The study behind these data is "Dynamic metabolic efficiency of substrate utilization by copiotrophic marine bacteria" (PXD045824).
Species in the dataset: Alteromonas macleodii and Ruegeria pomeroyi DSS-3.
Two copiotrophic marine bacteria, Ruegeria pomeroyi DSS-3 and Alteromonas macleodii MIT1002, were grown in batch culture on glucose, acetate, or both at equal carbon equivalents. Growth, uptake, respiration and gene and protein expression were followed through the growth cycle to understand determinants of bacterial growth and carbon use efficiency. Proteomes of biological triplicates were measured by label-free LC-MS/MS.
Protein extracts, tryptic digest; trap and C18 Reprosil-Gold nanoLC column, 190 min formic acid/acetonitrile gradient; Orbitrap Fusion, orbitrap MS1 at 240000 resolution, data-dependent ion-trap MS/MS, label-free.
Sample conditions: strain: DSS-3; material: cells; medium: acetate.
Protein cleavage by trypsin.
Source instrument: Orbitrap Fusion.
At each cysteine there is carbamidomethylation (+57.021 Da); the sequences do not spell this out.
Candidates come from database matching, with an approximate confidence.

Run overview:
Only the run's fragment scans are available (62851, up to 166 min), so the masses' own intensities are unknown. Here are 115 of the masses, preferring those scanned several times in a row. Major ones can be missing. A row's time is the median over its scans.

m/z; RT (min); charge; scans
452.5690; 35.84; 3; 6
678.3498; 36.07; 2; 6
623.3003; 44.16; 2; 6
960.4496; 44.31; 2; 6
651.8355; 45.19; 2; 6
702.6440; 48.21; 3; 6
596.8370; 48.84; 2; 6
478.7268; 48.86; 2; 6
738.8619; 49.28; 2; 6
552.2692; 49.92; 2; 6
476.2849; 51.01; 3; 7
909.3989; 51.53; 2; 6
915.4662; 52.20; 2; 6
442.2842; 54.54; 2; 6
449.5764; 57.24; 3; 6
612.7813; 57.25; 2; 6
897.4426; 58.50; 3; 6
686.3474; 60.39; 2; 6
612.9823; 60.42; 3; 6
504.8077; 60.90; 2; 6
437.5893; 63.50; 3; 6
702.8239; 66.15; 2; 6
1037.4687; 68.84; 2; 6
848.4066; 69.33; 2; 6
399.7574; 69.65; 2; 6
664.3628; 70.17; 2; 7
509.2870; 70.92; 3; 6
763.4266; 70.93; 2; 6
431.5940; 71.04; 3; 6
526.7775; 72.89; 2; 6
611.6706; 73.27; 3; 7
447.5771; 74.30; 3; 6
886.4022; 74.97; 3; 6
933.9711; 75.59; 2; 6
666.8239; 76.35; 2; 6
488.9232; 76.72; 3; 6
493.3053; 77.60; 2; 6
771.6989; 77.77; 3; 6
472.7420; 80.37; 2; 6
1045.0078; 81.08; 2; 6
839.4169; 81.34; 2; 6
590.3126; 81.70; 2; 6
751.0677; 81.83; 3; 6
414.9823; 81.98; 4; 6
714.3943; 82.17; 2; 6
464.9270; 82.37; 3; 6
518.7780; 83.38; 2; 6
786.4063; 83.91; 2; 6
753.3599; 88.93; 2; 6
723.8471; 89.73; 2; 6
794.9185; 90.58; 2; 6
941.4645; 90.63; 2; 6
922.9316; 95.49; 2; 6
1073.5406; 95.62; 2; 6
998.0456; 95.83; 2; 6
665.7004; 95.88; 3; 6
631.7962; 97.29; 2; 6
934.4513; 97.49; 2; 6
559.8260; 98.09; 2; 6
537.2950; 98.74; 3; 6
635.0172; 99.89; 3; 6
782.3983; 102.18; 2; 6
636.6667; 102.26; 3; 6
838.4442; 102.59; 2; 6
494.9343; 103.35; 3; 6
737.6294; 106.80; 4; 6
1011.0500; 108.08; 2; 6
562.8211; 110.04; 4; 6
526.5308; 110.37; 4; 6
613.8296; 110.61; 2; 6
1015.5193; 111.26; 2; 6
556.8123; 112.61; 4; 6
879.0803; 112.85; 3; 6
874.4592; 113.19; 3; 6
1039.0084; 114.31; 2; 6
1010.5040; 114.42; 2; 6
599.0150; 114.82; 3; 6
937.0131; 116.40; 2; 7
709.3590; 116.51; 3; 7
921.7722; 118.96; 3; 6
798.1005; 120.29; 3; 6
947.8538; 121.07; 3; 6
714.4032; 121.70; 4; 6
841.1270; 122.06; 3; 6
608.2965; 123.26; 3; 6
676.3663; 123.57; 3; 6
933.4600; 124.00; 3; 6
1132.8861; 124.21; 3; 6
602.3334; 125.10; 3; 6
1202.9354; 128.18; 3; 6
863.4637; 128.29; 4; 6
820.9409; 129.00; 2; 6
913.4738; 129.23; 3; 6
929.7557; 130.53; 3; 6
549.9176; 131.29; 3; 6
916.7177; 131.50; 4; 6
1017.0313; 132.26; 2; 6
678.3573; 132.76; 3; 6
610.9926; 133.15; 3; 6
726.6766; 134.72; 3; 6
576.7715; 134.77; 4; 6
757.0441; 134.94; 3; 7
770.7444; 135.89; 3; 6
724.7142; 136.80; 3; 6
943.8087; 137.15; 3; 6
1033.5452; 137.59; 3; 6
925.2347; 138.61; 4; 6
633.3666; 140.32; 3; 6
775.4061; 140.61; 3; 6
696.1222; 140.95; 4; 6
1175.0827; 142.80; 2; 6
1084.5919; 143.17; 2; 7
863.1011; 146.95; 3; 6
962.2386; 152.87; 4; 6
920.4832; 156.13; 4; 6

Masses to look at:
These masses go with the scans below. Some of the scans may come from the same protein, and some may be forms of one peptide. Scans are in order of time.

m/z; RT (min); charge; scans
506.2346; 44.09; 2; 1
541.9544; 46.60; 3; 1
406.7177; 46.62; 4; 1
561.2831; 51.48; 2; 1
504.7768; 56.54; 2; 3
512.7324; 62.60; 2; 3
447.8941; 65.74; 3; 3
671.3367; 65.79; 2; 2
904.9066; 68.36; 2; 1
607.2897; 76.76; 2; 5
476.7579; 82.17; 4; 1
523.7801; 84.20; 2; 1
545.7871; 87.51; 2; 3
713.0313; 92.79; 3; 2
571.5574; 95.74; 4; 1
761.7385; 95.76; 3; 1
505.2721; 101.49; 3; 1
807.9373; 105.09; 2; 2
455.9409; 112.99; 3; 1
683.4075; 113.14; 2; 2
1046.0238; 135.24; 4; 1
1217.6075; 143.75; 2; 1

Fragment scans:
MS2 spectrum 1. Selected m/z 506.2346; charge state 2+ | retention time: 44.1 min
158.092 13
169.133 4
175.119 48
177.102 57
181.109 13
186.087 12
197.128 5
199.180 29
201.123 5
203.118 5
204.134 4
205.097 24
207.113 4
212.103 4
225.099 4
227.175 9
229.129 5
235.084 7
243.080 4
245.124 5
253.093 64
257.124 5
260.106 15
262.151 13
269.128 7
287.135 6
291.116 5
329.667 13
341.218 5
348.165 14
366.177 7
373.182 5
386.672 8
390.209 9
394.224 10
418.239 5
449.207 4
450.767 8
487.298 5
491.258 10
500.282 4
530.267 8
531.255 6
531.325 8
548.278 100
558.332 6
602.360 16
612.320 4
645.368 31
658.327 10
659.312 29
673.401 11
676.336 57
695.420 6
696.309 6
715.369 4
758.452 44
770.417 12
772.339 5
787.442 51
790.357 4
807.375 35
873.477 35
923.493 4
Ion assignments: 175.12 (y1 +R), 262.15 (y2 +S), 390.21 (y3 +Q), 491.26 (y4 +T), 548.28 (y5 +G), 676.34 (y6 +Q), 807.38 (y7 +M), 205.10 (b2 +GF), 158.09 (y1-NH3), 245.12 (y2-NH3), 373.18 (y3-NH3), 530.27 (y5-H2O), 531.26 (y5-NH3), 658.33 (y6-H2O), 659.31 (y6-NH3), 329.67 (y6-H2O 2+), 790.36 (y7-NH3), 177.10 (a2), 186.09 (internal QG), 260.11 (internal MQ), 287.14 (internal QGT)
What it could be: {"GFMQGTQSR": "99%"}
From: Peptidoglycan glycosyltransferase MrdB (mreD, Q5LWC6)
Probable second peptide in the scan: HDISAGALAR, charge 2, m/z 505.77; its peaks: 253.09 (b2), 366.18 (b3), 487.30 (y5), 558.33 (y6), 645.37 (y7), 758.45 (y8), 873.48 (y9)

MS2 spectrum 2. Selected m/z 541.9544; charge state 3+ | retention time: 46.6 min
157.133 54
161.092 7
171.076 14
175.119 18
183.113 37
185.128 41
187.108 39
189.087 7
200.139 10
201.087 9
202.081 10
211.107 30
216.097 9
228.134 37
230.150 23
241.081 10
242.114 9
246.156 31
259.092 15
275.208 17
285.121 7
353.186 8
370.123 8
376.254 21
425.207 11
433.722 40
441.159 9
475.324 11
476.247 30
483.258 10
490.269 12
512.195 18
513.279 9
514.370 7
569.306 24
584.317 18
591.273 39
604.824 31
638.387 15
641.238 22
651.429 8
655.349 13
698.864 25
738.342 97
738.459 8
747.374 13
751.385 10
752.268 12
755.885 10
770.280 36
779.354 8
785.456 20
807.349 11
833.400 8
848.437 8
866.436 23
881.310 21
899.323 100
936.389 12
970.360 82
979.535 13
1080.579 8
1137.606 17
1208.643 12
Ion assignments: 275.21 (y2 +KK), 376.25 (y3 +T), 475.32 (y4 +V), 638.39 (y5 +Y), 785.46 (y6 +F), 979.54 (y8 +GH), 490.27 (y8 2+), 1080.58 (y9 +T), 1137.61 (y10 +G), 569.31 (y10 2+), 1208.64 (y11 +A), 604.82 (y11 2+), 655.35 (y12 2+ +T), 698.86 (y13 2+ +S), 755.89 (y14 2+ +N), 228.13 (b2 +LN), 747.37 (y14-NH3 2+), 211.11 (b2-NH3), 200.14 (a2), 216.10 (internal GTG)
What it could be: {"LNSTAGTGHFYVTKK": "99%"}
From: Large ribosomal subunit protein bL33 (rpmG, Q5LP83)
Probable second peptide in the scan: RLQDAPPPPNPGGGPR, charge 3, m/z 542.62; its peaks: 175.12 (y1), 513.28 (b4), 584.32 (b5), 751.39 (y8), 848.44 (y9)

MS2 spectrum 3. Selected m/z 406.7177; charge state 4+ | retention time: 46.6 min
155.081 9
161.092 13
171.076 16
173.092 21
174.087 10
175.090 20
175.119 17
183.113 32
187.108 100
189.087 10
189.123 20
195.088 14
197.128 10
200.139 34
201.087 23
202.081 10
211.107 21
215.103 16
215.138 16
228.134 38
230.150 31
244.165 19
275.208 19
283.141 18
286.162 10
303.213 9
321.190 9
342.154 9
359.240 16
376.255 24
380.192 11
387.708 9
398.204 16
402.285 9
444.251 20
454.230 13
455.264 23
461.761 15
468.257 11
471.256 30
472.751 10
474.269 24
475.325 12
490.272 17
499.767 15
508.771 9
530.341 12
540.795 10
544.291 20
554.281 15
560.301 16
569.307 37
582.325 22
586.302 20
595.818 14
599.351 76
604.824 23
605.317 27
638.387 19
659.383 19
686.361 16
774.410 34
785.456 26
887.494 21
The same neutral mass as scan 2, at another charge and at about the same time. Shared peaks include that scan's y2, y3, y4, y5, y6, y8 2+, y10 2+ and y11 2+.
Ion assignments: 275.21 (y2 +KK), 376.26 (y3 +T), 475.33 (y4 +V), 638.39 (y5 +Y), 785.46 (y6 +F), 461.76 (y7 2+ +H), 490.27 (y8 2+ +G), 540.80 (y9 2+ +T), 569.31 (y10 2+ +G), 604.82 (y11 2+ +A), 228.13 (b2 +LN), 560.30 (y10-H2O 2+), 595.82 (y11-H2O 2+), 211.11 (b2-NH3), 398.20 (b4-H2O), 200.14 (a2), 342.15 (internal GHF)
What it could be: {"LNSTAGTGHFYVTKK": "99%"}
From: Large ribosomal subunit protein bL33 (rpmG, Q5LP83)

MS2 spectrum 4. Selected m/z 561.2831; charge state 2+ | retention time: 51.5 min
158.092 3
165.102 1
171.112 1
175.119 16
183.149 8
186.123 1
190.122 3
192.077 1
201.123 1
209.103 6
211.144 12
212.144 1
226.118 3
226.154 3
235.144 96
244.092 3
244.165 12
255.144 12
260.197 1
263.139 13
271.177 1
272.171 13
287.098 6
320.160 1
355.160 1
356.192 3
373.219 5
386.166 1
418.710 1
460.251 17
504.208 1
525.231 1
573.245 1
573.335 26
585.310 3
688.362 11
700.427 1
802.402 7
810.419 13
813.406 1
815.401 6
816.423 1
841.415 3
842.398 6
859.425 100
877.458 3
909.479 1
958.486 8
Ion assignments: 175.12 (y1 +R), 272.17 (y2 +P), 373.22 (y3 +T), 460.25 (y4 +S), 573.34 (y5 +L), 688.36 (y6 +D), 802.40 (y7 +N), 859.43 (y8 +G), 958.49 (y9 +V), 263.14 (b2 +YV), 320.16 (b3 +G), 158.09 (y1-NH3), 255.14 (y2-NH3), 356.19 (y3-NH3), 841.42 (y8-H2O), 842.40 (y8-NH3), 235.14 (a2), 201.12 (internal LS), 287.10 (internal GND), 386.17 (internal VGND)
What it could be: {"YVGNDLSTPR": "99%"}
From: DUF2237 domain-containing protein (SPO0809, Q5LV93)

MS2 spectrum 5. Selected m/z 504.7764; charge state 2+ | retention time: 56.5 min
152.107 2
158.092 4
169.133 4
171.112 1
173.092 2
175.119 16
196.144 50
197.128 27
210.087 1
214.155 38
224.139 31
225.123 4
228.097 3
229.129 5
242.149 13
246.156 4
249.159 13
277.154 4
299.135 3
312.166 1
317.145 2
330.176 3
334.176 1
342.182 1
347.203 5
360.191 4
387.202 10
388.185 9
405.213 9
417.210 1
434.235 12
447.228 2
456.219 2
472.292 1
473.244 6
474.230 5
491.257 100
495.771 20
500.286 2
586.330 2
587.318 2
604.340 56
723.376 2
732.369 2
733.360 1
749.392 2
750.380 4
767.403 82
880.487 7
Ion assignments: 175.12 (y1 +R), 246.16 (y2 +A), 347.20 (y3 +T), 434.24 (y4 +S), 491.26 (y5 +G), 604.34 (y6 +L), 767.40 (y7 +Y), 880.49 (y8 +L), 242.15 (b2 +QL), 405.21 (b3 +Y), 158.09 (y1-NH3), 229.13 (y2-NH3), 330.18 (y3-NH3), 417.21 (y4-NH3), 473.24 (y5-H2O), 474.23 (y5-NH3), 586.33 (y6-H2O), 587.32 (y6-NH3), 749.39 (y7-H2O), 750.38 (y7-NH3), 224.14 (b2-H2O), 225.12 (b2-NH3), 387.20 (b3-H2O), 388.19 (b3-NH3), 500.29 (b4-H2O), 214.16 (a2), 495.77 (parent-H2O 2+), 171.11 (internal LG), 173.09 (internal TA), 249.16 (internal LY-CO), 277.15 (internal LY), 317.15 (internal GSTA), 334.18 (internal YLG)
What it could be: {"QLYLGSTAR": "99%"}
From: Citrate synthase (gltA, Q5LRH1)

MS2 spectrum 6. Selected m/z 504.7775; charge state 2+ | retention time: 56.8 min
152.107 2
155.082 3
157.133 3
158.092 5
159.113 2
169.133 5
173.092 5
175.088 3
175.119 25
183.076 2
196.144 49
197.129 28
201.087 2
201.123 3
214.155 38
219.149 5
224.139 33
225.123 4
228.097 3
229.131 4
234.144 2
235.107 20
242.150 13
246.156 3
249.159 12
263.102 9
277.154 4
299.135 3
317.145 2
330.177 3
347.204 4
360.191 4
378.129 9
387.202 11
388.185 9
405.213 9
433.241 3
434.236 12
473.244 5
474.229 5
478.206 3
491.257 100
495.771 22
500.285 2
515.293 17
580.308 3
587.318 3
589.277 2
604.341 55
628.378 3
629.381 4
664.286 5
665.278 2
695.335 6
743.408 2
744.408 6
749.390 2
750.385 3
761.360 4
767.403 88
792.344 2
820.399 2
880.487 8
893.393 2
The same precursor as scan 5 and at about the same time. The peaks in common include scan 5's y1, y2, y3, y4, y5, y6, y7 and y8.
Ion assignments: 175.12 (y1 +R), 246.16 (y2 +A), 347.20 (y3 +T), 434.24 (y4 +S), 491.26 (y5 +G), 604.34 (y6 +L), 767.40 (y7 +Y), 880.49 (y8 +L), 242.15 (b2 +QL), 405.21 (b3 +Y), 158.09 (y1-NH3), 229.13 (y2-NH3), 330.18 (y3-NH3), 473.24 (y5-H2O), 474.23 (y5-NH3), 587.32 (y6-NH3), 749.39 (y7-H2O), 224.14 (b2-H2O), 225.12 (b2-NH3), 387.20 (b3-H2O), 388.19 (b3-NH3), 500.29 (b4-H2O), 214.16 (a2), 495.77 (parent-H2O 2+), 155.08 (internal TA-H2O), 173.09 (internal TA), 249.16 (internal LY-CO), 277.15 (internal LY), 317.15 (internal GSTA)
What it could be: {"QLYLGSTAR": "99%"}
From: Citrate synthase (gltA, Q5LRH1)
Probable second peptide in the scan: DFDIPKDR, charge 2, m/z 503.25; its peaks: 263.10 (b2), 378.13 (b3), 515.29 (y4), 628.38 (y5), 743.41 (y6)

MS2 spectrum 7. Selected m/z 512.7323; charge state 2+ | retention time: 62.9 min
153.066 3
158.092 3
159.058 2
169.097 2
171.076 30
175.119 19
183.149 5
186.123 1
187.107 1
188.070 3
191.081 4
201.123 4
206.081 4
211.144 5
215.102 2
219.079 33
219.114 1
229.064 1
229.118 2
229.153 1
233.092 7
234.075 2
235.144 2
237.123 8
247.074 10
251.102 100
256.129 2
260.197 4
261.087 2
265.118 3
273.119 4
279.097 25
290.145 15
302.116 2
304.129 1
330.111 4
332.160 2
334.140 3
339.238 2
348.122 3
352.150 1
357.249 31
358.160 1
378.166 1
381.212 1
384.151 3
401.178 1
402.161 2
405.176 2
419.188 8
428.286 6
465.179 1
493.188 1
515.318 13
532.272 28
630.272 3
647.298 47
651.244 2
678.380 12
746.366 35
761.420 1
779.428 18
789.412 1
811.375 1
Ion assignments: 175.12 (y1 +R), 290.15 (y2 +D), 419.19 (y3 +E), 532.27 (y4 +I), 647.30 (y5 +D), 746.37 (y6 +V), 279.10 (b2 +DY), 378.17 (b3 +V), 493.19 (b4 +D), 158.09 (y1-NH3), 273.12 (y2-NH3), 401.18 (y3-H2O), 402.16 (y3-NH3), 630.27 (y5-NH3), 261.09 (b2-H2O), 251.10 (a2), 187.11 (internal VD-CO), 201.12 (internal DI-CO), 215.10 (internal VD), 229.12 (internal DI), 358.16 (internal DIE)
What it could be: {"DYVDIEDR": "99%"}
From: Citrate synthase (gltA, Q5LRH1)
Probable second peptide in the scan: DMTYSAPLK, charge 2, m/z 513.25; its peaks: 247.07 (b2), 260.20 (y2), 348.12 (b3), 357.25 (y3), 428.29 (y4), 515.32 (y5), 678.38 (y6), 779.43 (y7)

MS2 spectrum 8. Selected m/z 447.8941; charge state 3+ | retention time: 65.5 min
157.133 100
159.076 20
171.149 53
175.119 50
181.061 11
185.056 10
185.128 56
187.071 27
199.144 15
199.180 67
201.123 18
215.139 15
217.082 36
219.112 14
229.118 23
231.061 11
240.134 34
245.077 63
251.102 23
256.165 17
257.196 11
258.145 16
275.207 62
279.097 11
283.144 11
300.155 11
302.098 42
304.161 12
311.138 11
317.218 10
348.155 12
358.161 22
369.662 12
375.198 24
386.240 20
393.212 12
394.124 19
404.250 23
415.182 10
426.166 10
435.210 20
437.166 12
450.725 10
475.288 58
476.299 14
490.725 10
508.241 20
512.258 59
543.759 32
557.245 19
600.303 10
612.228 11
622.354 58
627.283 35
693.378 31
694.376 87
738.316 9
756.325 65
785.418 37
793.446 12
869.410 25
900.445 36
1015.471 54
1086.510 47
Ion assignments: 275.21 (y2 +KK), 404.25 (y3 +E), 475.29 (y4 +A), 622.35 (y5 +F), 785.42 (y6 +Y), 393.21 (y6 2+), 900.45 (y7 +D), 450.73 (y7 2+), 1015.47 (y8 +D), 508.24 (y8 2+), 1086.51 (y9 +A), 543.76 (y9 2+), 600.30 (y10 2+ +L), 256.17 (b3 +AAL), 257.20 (y2-H2O), 386.24 (y3-H2O), 300.16 (internal LAD), 302.10 (internal ADD), 348.16 (internal FAE), 394.12 (internal DDY), 415.18 (internal LADD), 426.17 (internal DYF)
What it could be: {"AALADDYFAEKK": "99%"}
From: Citrate synthase (gltA, Q5LRH1)
Probable second peptide in the scan: LLDEIEDHAER, charge 3, m/z 447.22; its peaks: 175.12 (y1), 304.16 (y2), 375.20 (y3), 512.26 (y4), 627.28 (y5), 756.33 (y6), 869.41 (y7)

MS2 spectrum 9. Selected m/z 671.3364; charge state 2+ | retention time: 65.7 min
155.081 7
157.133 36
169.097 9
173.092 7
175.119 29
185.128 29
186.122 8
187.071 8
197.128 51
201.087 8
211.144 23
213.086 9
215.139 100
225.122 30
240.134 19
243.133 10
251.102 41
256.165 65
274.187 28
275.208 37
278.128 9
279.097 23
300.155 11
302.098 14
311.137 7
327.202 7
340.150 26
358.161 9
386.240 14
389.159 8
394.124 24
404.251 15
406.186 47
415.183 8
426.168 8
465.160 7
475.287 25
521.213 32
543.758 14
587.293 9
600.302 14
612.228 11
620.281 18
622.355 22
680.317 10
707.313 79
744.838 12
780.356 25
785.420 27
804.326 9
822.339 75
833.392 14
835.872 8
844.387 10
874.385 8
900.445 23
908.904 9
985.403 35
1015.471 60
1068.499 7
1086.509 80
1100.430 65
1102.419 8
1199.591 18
Same neutral mass as scan 8, in a different charge state and at about the same time. The peaks in common include scan 8's y4, y5, y6, y7, y8, y9, y9 2+ and y10 2+.
Ion assignments: 275.21 (y2 +KK), 404.25 (y3 +E), 475.29 (y4 +A), 622.36 (y5 +F), 785.42 (y6 +Y), 900.45 (y7 +D), 1015.47 (y8 +D), 1086.51 (y9 +A), 543.76 (y9 2+), 1199.59 (y10 +L), 600.30 (y10 2+), 256.17 (b3 +AAL), 327.20 (b4 +A), 386.24 (y3-H2O), 1068.50 (y9-H2O), 300.16 (internal LAD), 302.10 (internal ADD), 394.12 (internal DDY), 415.18 (internal LADD), 426.17 (internal DYF), 465.16 (internal ADDY)
What it could be: {"AALADDYFAEKK": "99%"}
From: Citrate synthase (gltA, Q5LRH1)

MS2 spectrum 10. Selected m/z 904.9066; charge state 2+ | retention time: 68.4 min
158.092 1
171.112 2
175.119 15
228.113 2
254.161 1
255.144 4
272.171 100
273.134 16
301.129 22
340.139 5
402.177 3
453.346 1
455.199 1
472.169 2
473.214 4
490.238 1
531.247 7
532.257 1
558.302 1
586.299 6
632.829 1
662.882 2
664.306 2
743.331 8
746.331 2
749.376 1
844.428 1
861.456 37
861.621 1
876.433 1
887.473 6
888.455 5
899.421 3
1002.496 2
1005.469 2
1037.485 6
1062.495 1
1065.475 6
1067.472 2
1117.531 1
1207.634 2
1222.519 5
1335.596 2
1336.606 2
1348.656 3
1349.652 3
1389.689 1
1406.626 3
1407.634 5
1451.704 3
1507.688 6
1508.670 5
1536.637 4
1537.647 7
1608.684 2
Ion assignments: 175.12 (y1 +R), 272.17 (y2 +P), 531.25 (y5 +GSD), 743.33 (y7 +PD), 899.42 (y9 +GV), 1062.50 (y10 +Y), 1222.52 (y11 +C), 1335.60 (y12 +L), 1406.63 (y13 +A), 1507.69 (y14 +T), 301.13 (b2 +HY), 402.18 (b3 +T), 473.21 (b4 +A), 586.30 (b5 +L), 746.33 (b6 +C), 1065.48 (b9 +YGV), 1536.64 (b14), 158.09 (y1-NH3), 254.16 (y2-H2O), 255.14 (y2-NH3), 455.20 (b4-H2O), 273.13 (a2), 558.30 (a5), 1037.49 (a9), 472.17 (internal PDGSD), 1336.61 (y12 M+1), 1407.63 (y13 M+1), 1537.65 (b14 M+1)
What it could be: {"HYTALCYGVPDGSDPR as its M+1 isotope": "99%"}
From: Pseudouridine synthase (rluD, Q5LTK6)

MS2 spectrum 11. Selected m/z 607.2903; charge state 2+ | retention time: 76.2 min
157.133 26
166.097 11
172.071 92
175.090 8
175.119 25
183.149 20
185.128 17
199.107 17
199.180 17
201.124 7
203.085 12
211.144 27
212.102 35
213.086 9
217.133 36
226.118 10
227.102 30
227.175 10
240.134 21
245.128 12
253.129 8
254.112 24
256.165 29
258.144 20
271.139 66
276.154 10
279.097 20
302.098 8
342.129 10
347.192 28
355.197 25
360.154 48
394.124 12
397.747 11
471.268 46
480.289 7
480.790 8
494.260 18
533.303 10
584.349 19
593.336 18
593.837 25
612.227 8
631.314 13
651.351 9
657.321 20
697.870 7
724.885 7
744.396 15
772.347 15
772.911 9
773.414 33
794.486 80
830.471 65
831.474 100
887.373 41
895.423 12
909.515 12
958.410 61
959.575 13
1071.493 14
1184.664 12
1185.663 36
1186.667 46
Relative to scan 9, this peptide measures about 128.09 Da lighter. The peaks in common include scan 9's b3. Moved by the same mass: that scan's y3 to 276.15 (y2 here), y4 to 347.19 (y3 here), y5 to 494.26 (y4 here), y6 to 657.32 (y5 here), y7 to 772.35 (y6 here).
Ion assignments: 276.15 (y2 +EK), 347.19 (y3 +A), 494.26 (y4 +F), 657.32 (y5 +Y), 772.35 (y6 +D), 887.37 (y7 +D), 958.41 (y8 +A), 1071.49 (y9 +L), 256.17 (b3 +AAL), 258.14 (y2-H2O)
What it could be: {"AALADDYFAEK": "99%"}
From: Citrate synthase (gltA, Q5LRH1)
Probable second peptide in the scan: AAYDPILPGAAR, charge 2, m/z 607.83; its peaks: 175.12 (y1), 471.27 (y5), 584.35 (y6), 794.49 (y8), 909.52 (y9)

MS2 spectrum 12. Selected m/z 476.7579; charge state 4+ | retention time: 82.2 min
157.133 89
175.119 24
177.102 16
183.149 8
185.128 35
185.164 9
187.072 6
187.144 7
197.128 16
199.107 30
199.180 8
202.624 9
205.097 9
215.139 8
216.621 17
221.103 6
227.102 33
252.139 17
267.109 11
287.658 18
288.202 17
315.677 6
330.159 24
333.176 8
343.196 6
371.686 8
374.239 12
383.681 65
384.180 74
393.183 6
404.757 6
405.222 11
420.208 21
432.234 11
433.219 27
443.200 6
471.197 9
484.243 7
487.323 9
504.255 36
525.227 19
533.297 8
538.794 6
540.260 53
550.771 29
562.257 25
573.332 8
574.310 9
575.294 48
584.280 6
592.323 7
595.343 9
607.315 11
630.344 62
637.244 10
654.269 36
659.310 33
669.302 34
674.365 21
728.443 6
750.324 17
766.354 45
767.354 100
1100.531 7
Ion assignments: 333.18 (y3 +GEK), 420.21 (y4 +S), 533.30 (y5 +L), 630.34 (y6 +P), 315.68 (y6 2+), 1100.53 (y10), 550.77 (y10 2+), 607.32 (y11 2+ +L), 592.32 (b6), 432.23 (b4-H2O), 433.22 (b4-NH3), 216.62 (b4-H2O 2+), 504.26 (b5-NH3), 252.14 (b5-H2O 2+), 574.31 (b6-H2O), 575.29 (b6-NH3), 287.66 (b6-H2O 2+), 674.37 (b7-NH3), 471.20 (internal GFEH), 484.24 (internal PLSGE)
What it could be: {"QALHAAVLGFEHPLSGEK": "90%"}
From: Pseudouridine synthase (rluD, Q5LTK6)

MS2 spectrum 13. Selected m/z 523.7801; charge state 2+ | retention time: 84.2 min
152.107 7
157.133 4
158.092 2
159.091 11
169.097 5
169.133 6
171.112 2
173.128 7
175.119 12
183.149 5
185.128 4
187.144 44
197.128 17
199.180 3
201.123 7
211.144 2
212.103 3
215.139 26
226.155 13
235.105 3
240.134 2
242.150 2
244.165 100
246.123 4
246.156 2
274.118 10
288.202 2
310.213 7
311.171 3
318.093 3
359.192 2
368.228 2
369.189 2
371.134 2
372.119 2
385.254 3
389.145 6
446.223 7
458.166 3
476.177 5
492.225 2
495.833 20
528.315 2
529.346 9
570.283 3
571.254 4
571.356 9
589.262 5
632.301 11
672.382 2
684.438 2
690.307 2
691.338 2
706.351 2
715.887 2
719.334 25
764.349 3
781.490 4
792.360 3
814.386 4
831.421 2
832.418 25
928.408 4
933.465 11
Ion assignments: 244.17 (y2 +PK), 359.19 (y3 +D), 446.22 (y4 +S), 632.30 (y5 +W), 719.33 (y6 +S), 832.42 (y7 +L), 933.47 (y8 +T), 215.14 (b2 +LT), 226.16 (y2-H2O), 197.13 (b2-H2O), 310.21 (b3-H2O), 187.14 (a2), 173.13 (internal LS-CO), 201.12 (internal LS), 246.12 (internal SW-CO), 274.12 (internal SW), 371.13 (internal WSD-H2O), 389.15 (internal WSD), 476.18 (internal SWSD), 159.09 (immonium W)
What it could be: {"LTLSWSDPK": "99%"}
From: tRNA threonylcarbamoyladenosine biosynthesis protein TsaE (SPO3869, Q5LLQ3)

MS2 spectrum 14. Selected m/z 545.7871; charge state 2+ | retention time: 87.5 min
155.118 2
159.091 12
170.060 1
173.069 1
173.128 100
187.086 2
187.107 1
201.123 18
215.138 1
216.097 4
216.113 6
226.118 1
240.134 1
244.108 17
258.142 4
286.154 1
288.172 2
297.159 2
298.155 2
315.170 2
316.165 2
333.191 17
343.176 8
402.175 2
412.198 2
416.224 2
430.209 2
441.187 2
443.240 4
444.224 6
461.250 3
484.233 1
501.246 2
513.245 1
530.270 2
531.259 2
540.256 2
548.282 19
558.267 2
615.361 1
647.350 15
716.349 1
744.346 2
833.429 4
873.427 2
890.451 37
Ion assignments: 333.19 (y2 +WK), 461.25 (y3 +Q), 548.28 (y4 +S), 647.35 (y5 +V), 833.43 (y6 +W), 890.45 (y7 +G), 201.12 (b2 +TV), 258.14 (b3 +G), 444.22 (b4 +W), 316.17 (y2-NH3), 443.24 (y3-H2O), 530.27 (y4-H2O), 531.26 (y4-NH3), 315.17 (y5-H2O 2+), 873.43 (y7-NH3), 240.13 (b3-H2O), 173.13 (a2), 187.11 (internal VS), 216.10 (internal SQ), 216.11 (internal GW-CO), 244.11 (internal GW), 286.15 (internal WV), 343.18 (internal VGW), 402.18 (internal SQW), 430.21 (internal GWVS), 501.25 (internal WVSQ), 159.09 (immonium W)
What it could be: {"TVGWVSQWK": "99%"}
From: Citrate synthase (gltA, Q5LRH1)

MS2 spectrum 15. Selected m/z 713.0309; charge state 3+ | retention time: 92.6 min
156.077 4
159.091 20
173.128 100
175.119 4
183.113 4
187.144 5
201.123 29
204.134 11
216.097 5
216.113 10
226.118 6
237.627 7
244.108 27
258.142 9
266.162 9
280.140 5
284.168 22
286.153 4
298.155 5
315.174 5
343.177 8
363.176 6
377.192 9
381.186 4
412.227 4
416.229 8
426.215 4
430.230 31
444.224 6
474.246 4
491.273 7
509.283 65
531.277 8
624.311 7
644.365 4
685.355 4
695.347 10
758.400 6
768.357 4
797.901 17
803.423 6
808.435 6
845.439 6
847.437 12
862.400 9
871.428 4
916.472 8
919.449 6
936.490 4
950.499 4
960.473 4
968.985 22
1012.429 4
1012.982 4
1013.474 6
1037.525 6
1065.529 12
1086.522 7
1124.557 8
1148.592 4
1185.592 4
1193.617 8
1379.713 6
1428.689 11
Relative to scan 14, this peptide measures about 1046.51 Da heavier. Recurring here: that scan's b2, b3 and b4. Shifted by that mass: that scan's y2 to 1379.71 (y11 here).
Ion assignments: 284.17 (y2 +HK), 412.23 (y3 +Q), 509.28 (y4 +P), 624.31 (y5 +D), 695.35 (y6 +A), 808.44 (y7 +L), 936.49 (y8 +Q), 1065.53 (y9 +E), 1193.62 (y10 +K), 1379.71 (y11 +W), 797.90 (y13 2+ +SQ), 847.44 (y14 2+ +V), 968.99 (y16 2+ +GW), 201.12 (b2 +TV), 258.14 (b3 +G), 444.22 (b4 +W), 266.16 (y2-H2O), 491.27 (y4-H2O), 960.47 (y16-NH3 2+), 183.11 (b2-H2O), 426.22 (b4-H2O), 173.13 (a2), 416.23 (a4), 216.10 (internal SQ), 216.11 (internal GW-CO), 226.12 (internal PQ), 244.11 (internal GW), 286.15 (internal WV), 343.18 (internal VGW), 363.18 (internal PQH), 159.09 (immonium W)
What it could be: {"TVGWVSQWKEQLADPQHK": "99%"}
From: Citrate synthase (gltA, Q5LRH1)

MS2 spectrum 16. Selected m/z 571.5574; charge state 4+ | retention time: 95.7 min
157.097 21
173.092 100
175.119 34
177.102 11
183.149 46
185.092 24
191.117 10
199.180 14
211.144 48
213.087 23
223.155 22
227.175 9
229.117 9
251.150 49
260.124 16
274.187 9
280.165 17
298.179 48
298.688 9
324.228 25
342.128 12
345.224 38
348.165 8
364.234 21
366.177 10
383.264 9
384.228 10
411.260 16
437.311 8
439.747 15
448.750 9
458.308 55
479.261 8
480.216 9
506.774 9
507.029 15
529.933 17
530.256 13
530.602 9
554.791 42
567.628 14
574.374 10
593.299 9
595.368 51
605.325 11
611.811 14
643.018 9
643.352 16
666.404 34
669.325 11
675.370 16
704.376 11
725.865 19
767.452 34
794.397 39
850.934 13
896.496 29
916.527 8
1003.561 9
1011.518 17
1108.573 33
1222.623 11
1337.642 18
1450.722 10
Ion assignments: 175.12 (y1 +R), 274.19 (y2 +V), 345.22 (y3 +A), 458.31 (y4 +L), 595.37 (y5 +H), 666.40 (y6 +A), 767.45 (y7 +T), 384.23 (y7 2+), 896.50 (y8 +E), 448.75 (y8 2+), 1011.52 (y9 +D), 1108.57 (y10 +P), 554.79 (y10 2+), 1222.62 (y11 +N), 611.81 (y11 2+), 1337.64 (y12 +D), 669.33 (y12 2+), 1450.72 (y13 +L), 725.87 (y13 2+), 794.40 (y14 2+ +H), 529.93 (y14 3+), 850.93 (y15 2+ +L), 567.63 (y15 3+), 605.33 (y16 3+ +I), 643.02 (y17 3+ +L), 675.37 (y18 3+ +P), 704.38 (y19 3+ +S), 173.09 (b2 +TA), 260.12 (b3 +S), 439.75 (y8-H2O 2+), 157.10 (internal SP-CO), 183.15 (internal PL-CO), 185.09 (internal SP), 199.18 (internal LI-CO), 211.14 (internal PL), 213.09 (internal PD), 223.16 (internal LH-CO), 227.18 (internal LI), 229.12 (internal LD), 251.15 (internal LH), 324.23 (internal PLI), 342.13 (internal PDE), 364.23 (internal ILH), 366.18 (internal HLD), 411.26 (internal SPLI), 437.31 (internal PLIL), 479.26 (internal LHLD), 480.22 (internal HLDN), 574.37 (internal PLILH), 643.35 (y17 3+ M+1)
What it could be: {"TASPLILHLDNPDETAHLAVR": "99%"}
From: tRNA threonylcarbamoyladenosine biosynthesis protein TsaE (SPO3869, Q5LLQ3)

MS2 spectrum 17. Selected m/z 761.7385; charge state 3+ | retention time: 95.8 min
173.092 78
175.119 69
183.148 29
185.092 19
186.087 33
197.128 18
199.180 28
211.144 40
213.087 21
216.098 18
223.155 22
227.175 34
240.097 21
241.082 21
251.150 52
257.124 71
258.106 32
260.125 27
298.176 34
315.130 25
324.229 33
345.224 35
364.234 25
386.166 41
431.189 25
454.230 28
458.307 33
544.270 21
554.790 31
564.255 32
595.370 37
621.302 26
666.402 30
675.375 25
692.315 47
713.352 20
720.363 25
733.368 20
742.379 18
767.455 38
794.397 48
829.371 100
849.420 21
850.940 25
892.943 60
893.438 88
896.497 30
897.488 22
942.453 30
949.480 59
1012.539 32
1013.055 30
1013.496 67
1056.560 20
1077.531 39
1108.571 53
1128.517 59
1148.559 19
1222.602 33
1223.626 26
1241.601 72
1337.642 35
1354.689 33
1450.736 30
The same neutral mass as scan 16, at another charge and at about the same time. Shared peaks include scan 16's y8, y10, y10 2+, y11, y12, y13, y14 2+ and y15 2+.
Ion assignments: 175.12 (y1 +R), 345.22 (y3 +AV), 458.31 (y4 +L), 595.37 (y5 +H), 666.40 (y6 +A), 767.46 (y7 +T), 896.50 (y8 +E), 1108.57 (y10 +PD), 554.79 (y10 2+), 1222.60 (y11 +N), 1337.64 (y12 +D), 1450.74 (y13 +L), 794.40 (y14 2+ +H), 850.94 (y15 2+ +L), 1012.54 (y18 2+ +PLI), 173.09 (b2 +TA), 260.13 (b3 +S), 298.18 (internal SPL), 324.23 (internal PLI), 364.23 (internal ILH)
What it could be: {"TASPLILHLDNPDETAHLAVR": "99%"}
From: tRNA threonylcarbamoyladenosine biosynthesis protein TsaE (SPO3869, Q5LLQ3)
Probable second peptide in the scan: AGQELSSQQILDAIHQCQTR, charge 3, m/z 761.71; its peaks: 257.12 (b3), 386.17 (b4), 564.26 (y4), 692.32 (y5), 829.37 (y6), 942.45 (y7), 1013.50 (y8), 1128.52 (y9), 1241.60 (y10), 1354.69 (y11)

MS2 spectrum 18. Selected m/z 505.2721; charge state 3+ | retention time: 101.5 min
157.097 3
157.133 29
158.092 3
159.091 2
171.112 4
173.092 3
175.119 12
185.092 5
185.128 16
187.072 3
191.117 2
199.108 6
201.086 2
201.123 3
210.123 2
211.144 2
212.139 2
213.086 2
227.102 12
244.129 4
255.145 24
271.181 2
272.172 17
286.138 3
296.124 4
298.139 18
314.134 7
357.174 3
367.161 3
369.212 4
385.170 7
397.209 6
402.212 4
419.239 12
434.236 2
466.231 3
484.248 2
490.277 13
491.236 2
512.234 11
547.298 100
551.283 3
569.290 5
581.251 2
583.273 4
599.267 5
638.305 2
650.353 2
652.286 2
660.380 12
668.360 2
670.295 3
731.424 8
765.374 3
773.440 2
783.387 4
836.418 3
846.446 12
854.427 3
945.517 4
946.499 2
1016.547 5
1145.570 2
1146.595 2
Ion assignments: 175.12 (y1 +R), 272.17 (y2 +P), 419.24 (y3 +F), 210.12 (y3 2+), 490.28 (y4 +A), 547.30 (y5 +G), 660.38 (y6 +I), 731.42 (y7 +A), 846.45 (y8 +D), 945.52 (y9 +V), 1016.55 (y10 +A), 185.13 (b2 +AL), 369.21 (b4 +SP), 569.29 (b6 +EA), 668.36 (b7 +V), 783.39 (b8 +D), 854.43 (b9 +A), 158.09 (y1-NH3), 255.15 (y2-NH3), 402.21 (y3-NH3), 551.28 (b6-H2O), 650.35 (b7-H2O), 765.37 (b8-H2O), 836.42 (b9-H2O), 157.13 (a2), 157.10 (internal SP-CO), 171.11 (internal AV), 173.09 (internal EA-CO), 185.09 (internal SP), 187.07 (internal DA), 199.11 (internal PE-CO), 201.09 (internal EA), 201.12 (internal LS), 227.10 (internal PE), 286.14 (internal AVD), 296.12 (internal SPE-H2O), 298.14 (internal PEA), 314.13 (internal SPE), 357.17 (internal AVDA), 385.17 (internal SPEA), 397.21 (internal PEAV), 512.23 (internal PEAVD), 583.27 (internal PEAVDA)
What it could be: {"ALSPEAVDAIGAFPR": "99%"}
From: Pseudouridine synthase (rluD, Q5LTK6)

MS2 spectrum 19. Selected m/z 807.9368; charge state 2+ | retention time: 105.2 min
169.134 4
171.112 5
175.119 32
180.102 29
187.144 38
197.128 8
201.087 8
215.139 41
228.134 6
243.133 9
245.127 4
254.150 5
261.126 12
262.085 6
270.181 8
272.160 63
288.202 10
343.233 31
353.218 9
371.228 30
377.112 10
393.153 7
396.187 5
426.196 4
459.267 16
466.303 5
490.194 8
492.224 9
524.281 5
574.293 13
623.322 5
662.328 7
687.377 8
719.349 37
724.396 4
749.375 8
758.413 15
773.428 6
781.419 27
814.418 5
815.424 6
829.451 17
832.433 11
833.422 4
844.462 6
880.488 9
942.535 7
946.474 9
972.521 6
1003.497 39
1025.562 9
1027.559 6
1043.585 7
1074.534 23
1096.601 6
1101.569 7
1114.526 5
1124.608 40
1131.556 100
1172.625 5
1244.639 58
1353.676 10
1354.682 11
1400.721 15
Ion assignments: 175.12 (y1 +R), 758.41 (y14 2+), 197.13 (b2 +VP), 814.42 (b8), 1131.56 (b11 +PGY), 1244.64 (b12 +I), 687.38 (y6-NH3), 1400.72 (y13-H2O), 169.13 (a2)
What it could be: {"VPVTCAVSPGYIVPR": "90%"}
From: L-gulonate 3-dehydrogenase (SPO1467, Q5LTE7)

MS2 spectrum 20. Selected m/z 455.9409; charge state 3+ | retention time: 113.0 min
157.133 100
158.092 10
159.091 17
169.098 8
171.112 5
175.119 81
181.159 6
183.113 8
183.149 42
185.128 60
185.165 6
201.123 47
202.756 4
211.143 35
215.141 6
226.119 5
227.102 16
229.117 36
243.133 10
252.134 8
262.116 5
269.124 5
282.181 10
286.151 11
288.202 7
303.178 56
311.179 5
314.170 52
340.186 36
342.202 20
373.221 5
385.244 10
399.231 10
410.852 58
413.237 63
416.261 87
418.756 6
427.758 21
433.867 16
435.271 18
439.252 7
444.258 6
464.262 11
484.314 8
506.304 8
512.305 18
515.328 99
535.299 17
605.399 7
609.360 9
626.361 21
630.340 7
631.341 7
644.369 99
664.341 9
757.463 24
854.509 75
Ion assignments: 175.12 (y1 +R), 303.18 (y2 +Q), 416.26 (y3 +L), 515.33 (y4 +V), 644.37 (y5 +E), 757.46 (y6 +L), 854.51 (y7 +P), 427.76 (y7 2+), 185.13 (b2 +AL), 314.17 (b3 +E), 413.24 (b4 +V), 512.31 (b5 +V), 609.36 (b6 +P), 158.09 (y1-NH3), 286.15 (y2-NH3), 399.23 (y3-NH3), 626.36 (y5-H2O), 418.76 (y7-H2O 2+), 157.13 (a2), 385.24 (a4), 484.31 (a5), 183.15 (internal PL-CO), 201.12 (internal EV-CO), 211.14 (internal PL), 215.14 (internal LE-CO), 229.12 (internal EV), 243.13 (internal LE), 340.19 (internal PLE), 342.20 (internal LEV), 439.25 (internal VPLE)
What it could be: {"ALEVVPLEVLQR": "99%"}
From: DUF2237 domain-containing protein (SPO0809, Q5LV93)

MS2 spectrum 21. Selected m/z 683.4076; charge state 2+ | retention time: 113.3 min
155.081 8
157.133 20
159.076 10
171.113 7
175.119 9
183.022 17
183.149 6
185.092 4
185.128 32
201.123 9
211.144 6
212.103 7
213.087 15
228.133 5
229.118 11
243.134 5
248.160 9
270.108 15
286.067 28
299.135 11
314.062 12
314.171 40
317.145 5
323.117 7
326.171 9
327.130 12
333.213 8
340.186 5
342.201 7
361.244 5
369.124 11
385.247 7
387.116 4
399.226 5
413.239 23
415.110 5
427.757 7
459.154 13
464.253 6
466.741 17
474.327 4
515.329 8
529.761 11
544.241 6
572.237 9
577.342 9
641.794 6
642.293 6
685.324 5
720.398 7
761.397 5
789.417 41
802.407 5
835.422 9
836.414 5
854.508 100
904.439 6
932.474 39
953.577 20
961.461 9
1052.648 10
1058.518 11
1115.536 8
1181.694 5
Same neutral mass as scan 20, at another charge and at about the same time. Recurring here: that scan's b2, b3, b4, y1, y4, y7 and y7 2+.
Ion assignments: 175.12 (y1 +R), 515.33 (y4 +VLQ), 854.51 (y7 +PLE), 427.76 (y7 2+), 953.58 (y8 +V), 1052.65 (y9 +V), 1181.69 (y10 +E), 185.13 (b2 +AL), 314.17 (b3 +E), 413.24 (b4 +V), 157.13 (a2), 385.25 (a4), 340.19 (internal PLE), 342.20 (internal LEV)
What it could be: {"ALEVVPLEVLQR": "99%"}
From: DUF2237 domain-containing protein (SPO0809, Q5LV93)
Probable second peptide in the scan: SAGTIYGLGLGPGDPDLMSVK, charge 3, m/z 683.35; its peaks: 159.08 (b2), 317.15 (b4), 333.21 (y3), 464.25 (y4), 789.42 (y7), 904.44 (y8), 961.46 (y9), 1058.52 (y10), 1115.54 (y11)

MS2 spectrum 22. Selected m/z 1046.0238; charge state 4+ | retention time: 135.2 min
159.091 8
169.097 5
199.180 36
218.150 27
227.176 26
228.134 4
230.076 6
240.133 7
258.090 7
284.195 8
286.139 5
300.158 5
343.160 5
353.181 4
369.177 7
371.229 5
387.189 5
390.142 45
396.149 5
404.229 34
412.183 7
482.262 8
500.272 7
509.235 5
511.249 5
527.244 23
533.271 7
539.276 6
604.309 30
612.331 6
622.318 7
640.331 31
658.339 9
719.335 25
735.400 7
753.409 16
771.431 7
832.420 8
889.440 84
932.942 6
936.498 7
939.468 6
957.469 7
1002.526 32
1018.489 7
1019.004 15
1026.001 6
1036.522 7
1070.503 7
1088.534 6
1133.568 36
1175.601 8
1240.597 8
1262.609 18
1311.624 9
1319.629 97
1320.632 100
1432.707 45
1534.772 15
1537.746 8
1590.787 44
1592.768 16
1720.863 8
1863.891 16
Ion assignments: no ion series assigned
What it could be: unknown
Some peaks fit a peptide that may have been co-isolated: ILGSEGTLGEMLGLDAEWAK, charge 2, m/z 1045.53; its peaks: 218.15 (y2), 227.18 (b2), 284.20 (b3), 371.23 (b4), 404.23 (y3), 500.27 (b5), 533.27 (y4), 604.31 (y5), 658.34 (b7), 719.34 (y6), 832.42 (y7), 889.44 (y8), 1002.53 (y9), 1088.53 (b11), 1133.57 (y10), 1262.61 (y11), 1319.63 (y12), 1432.71 (y13), 1590.79 (y15), 1863.89 (y18)

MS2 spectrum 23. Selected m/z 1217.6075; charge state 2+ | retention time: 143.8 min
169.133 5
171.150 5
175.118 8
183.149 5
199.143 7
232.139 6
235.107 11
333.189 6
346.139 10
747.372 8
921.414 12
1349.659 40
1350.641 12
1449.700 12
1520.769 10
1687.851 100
Ion assignments: 175.12 (y1 +R), 232.14 (y2 +G), 333.19 (y3 +T), 921.41 (y7), 1349.66 (y11), 1687.85 (y15), 199.14 (b2 +VV), 747.37 (b7), 171.15 (a2), 235.11 (internal SF)
What it could be: {"VVESFGQPAAVSLIDCWLETGR": "90%"}
From: Pseudouridine synthase (rluD, Q5LTK6)

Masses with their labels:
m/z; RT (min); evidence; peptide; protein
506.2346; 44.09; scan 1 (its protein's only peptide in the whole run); GFMQGTQSR; mreD (rests on one peptide)
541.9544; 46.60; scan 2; LNSTAGTGHFYVTKK; rpmG
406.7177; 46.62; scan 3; LNSTAGTGHFYVTKK; rpmG
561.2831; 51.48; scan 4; YVGNDLSTPR; DUF2237 domain-containing protein (Q5LV93)
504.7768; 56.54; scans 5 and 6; QLYLGSTAR; gltA
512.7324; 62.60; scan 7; DYVDIEDR; gltA
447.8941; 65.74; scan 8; AALADDYFAEKK; gltA
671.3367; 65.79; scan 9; AALADDYFAEKK; gltA
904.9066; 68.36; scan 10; HYTALCYGVPDGSDPR as its M+1 isotope; rluD
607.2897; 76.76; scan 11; AALADDYFAEK; gltA
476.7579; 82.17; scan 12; QALHAAVLGFEHPLSGEK; rluD
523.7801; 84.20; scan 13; LTLSWSDPK; tRNA threonylcarbamoyladenosine biosynthesis protein TsaE (Q5LLQ3)
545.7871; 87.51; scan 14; TVGWVSQWK; gltA
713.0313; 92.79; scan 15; TVGWVSQWKEQLADPQHK; gltA
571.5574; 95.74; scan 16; TASPLILHLDNPDETAHLAVR; tRNA threonylcarbamoyladenosine biosynthesis protein TsaE (Q5LLQ3)
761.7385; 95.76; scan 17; TASPLILHLDNPDETAHLAVR; tRNA threonylcarbamoyladenosine biosynthesis protein TsaE (Q5LLQ3)
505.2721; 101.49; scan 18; ALSPEAVDAIGAFPR; rluD
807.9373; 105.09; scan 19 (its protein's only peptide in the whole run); VPVTCAVSPGYIVPR; L-gulonate 3-dehydrogenase (Q5LTE7) (rests on one peptide)
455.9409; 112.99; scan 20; ALEVVPLEVLQR; DUF2237 domain-containing protein (Q5LV93)
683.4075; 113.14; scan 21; ALEVVPLEVLQR; DUF2237 domain-containing protein (Q5LV93)
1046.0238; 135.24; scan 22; unassigned; -
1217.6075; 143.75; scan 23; VVESFGQPAAVSLIDCWLETGR; rluD

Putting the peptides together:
- Scans 4, 20 and 21: 2 peptides of DUF2237 domain-containing protein (SPO0809, Q5LV93). These scans cover residues 57-66 and 108-119 of its 125 residues.
- Scans 5, 6, 7, 8, 9, 11, 14 and 15: 6 peptides of Citrate synthase (gltA, Q5LRH1). These scans cover residues 349-360, 392-409 and 415-431 of its 431 residues.
- Scans 10, 12, 18 and 23: 4 peptides of Pseudouridine synthase (rluD, Q5LTK6). These scans cover residues 175-190, 237-258 and 289-321 of its 342 residues.
- Scans 13, 16 and 17: 2 peptides of tRNA threonylcarbamoyladenosine biosynthesis protein TsaE (SPO3869, Q5LLQ3). These scans cover residues 2-22 and 140-148 of its 157 residues.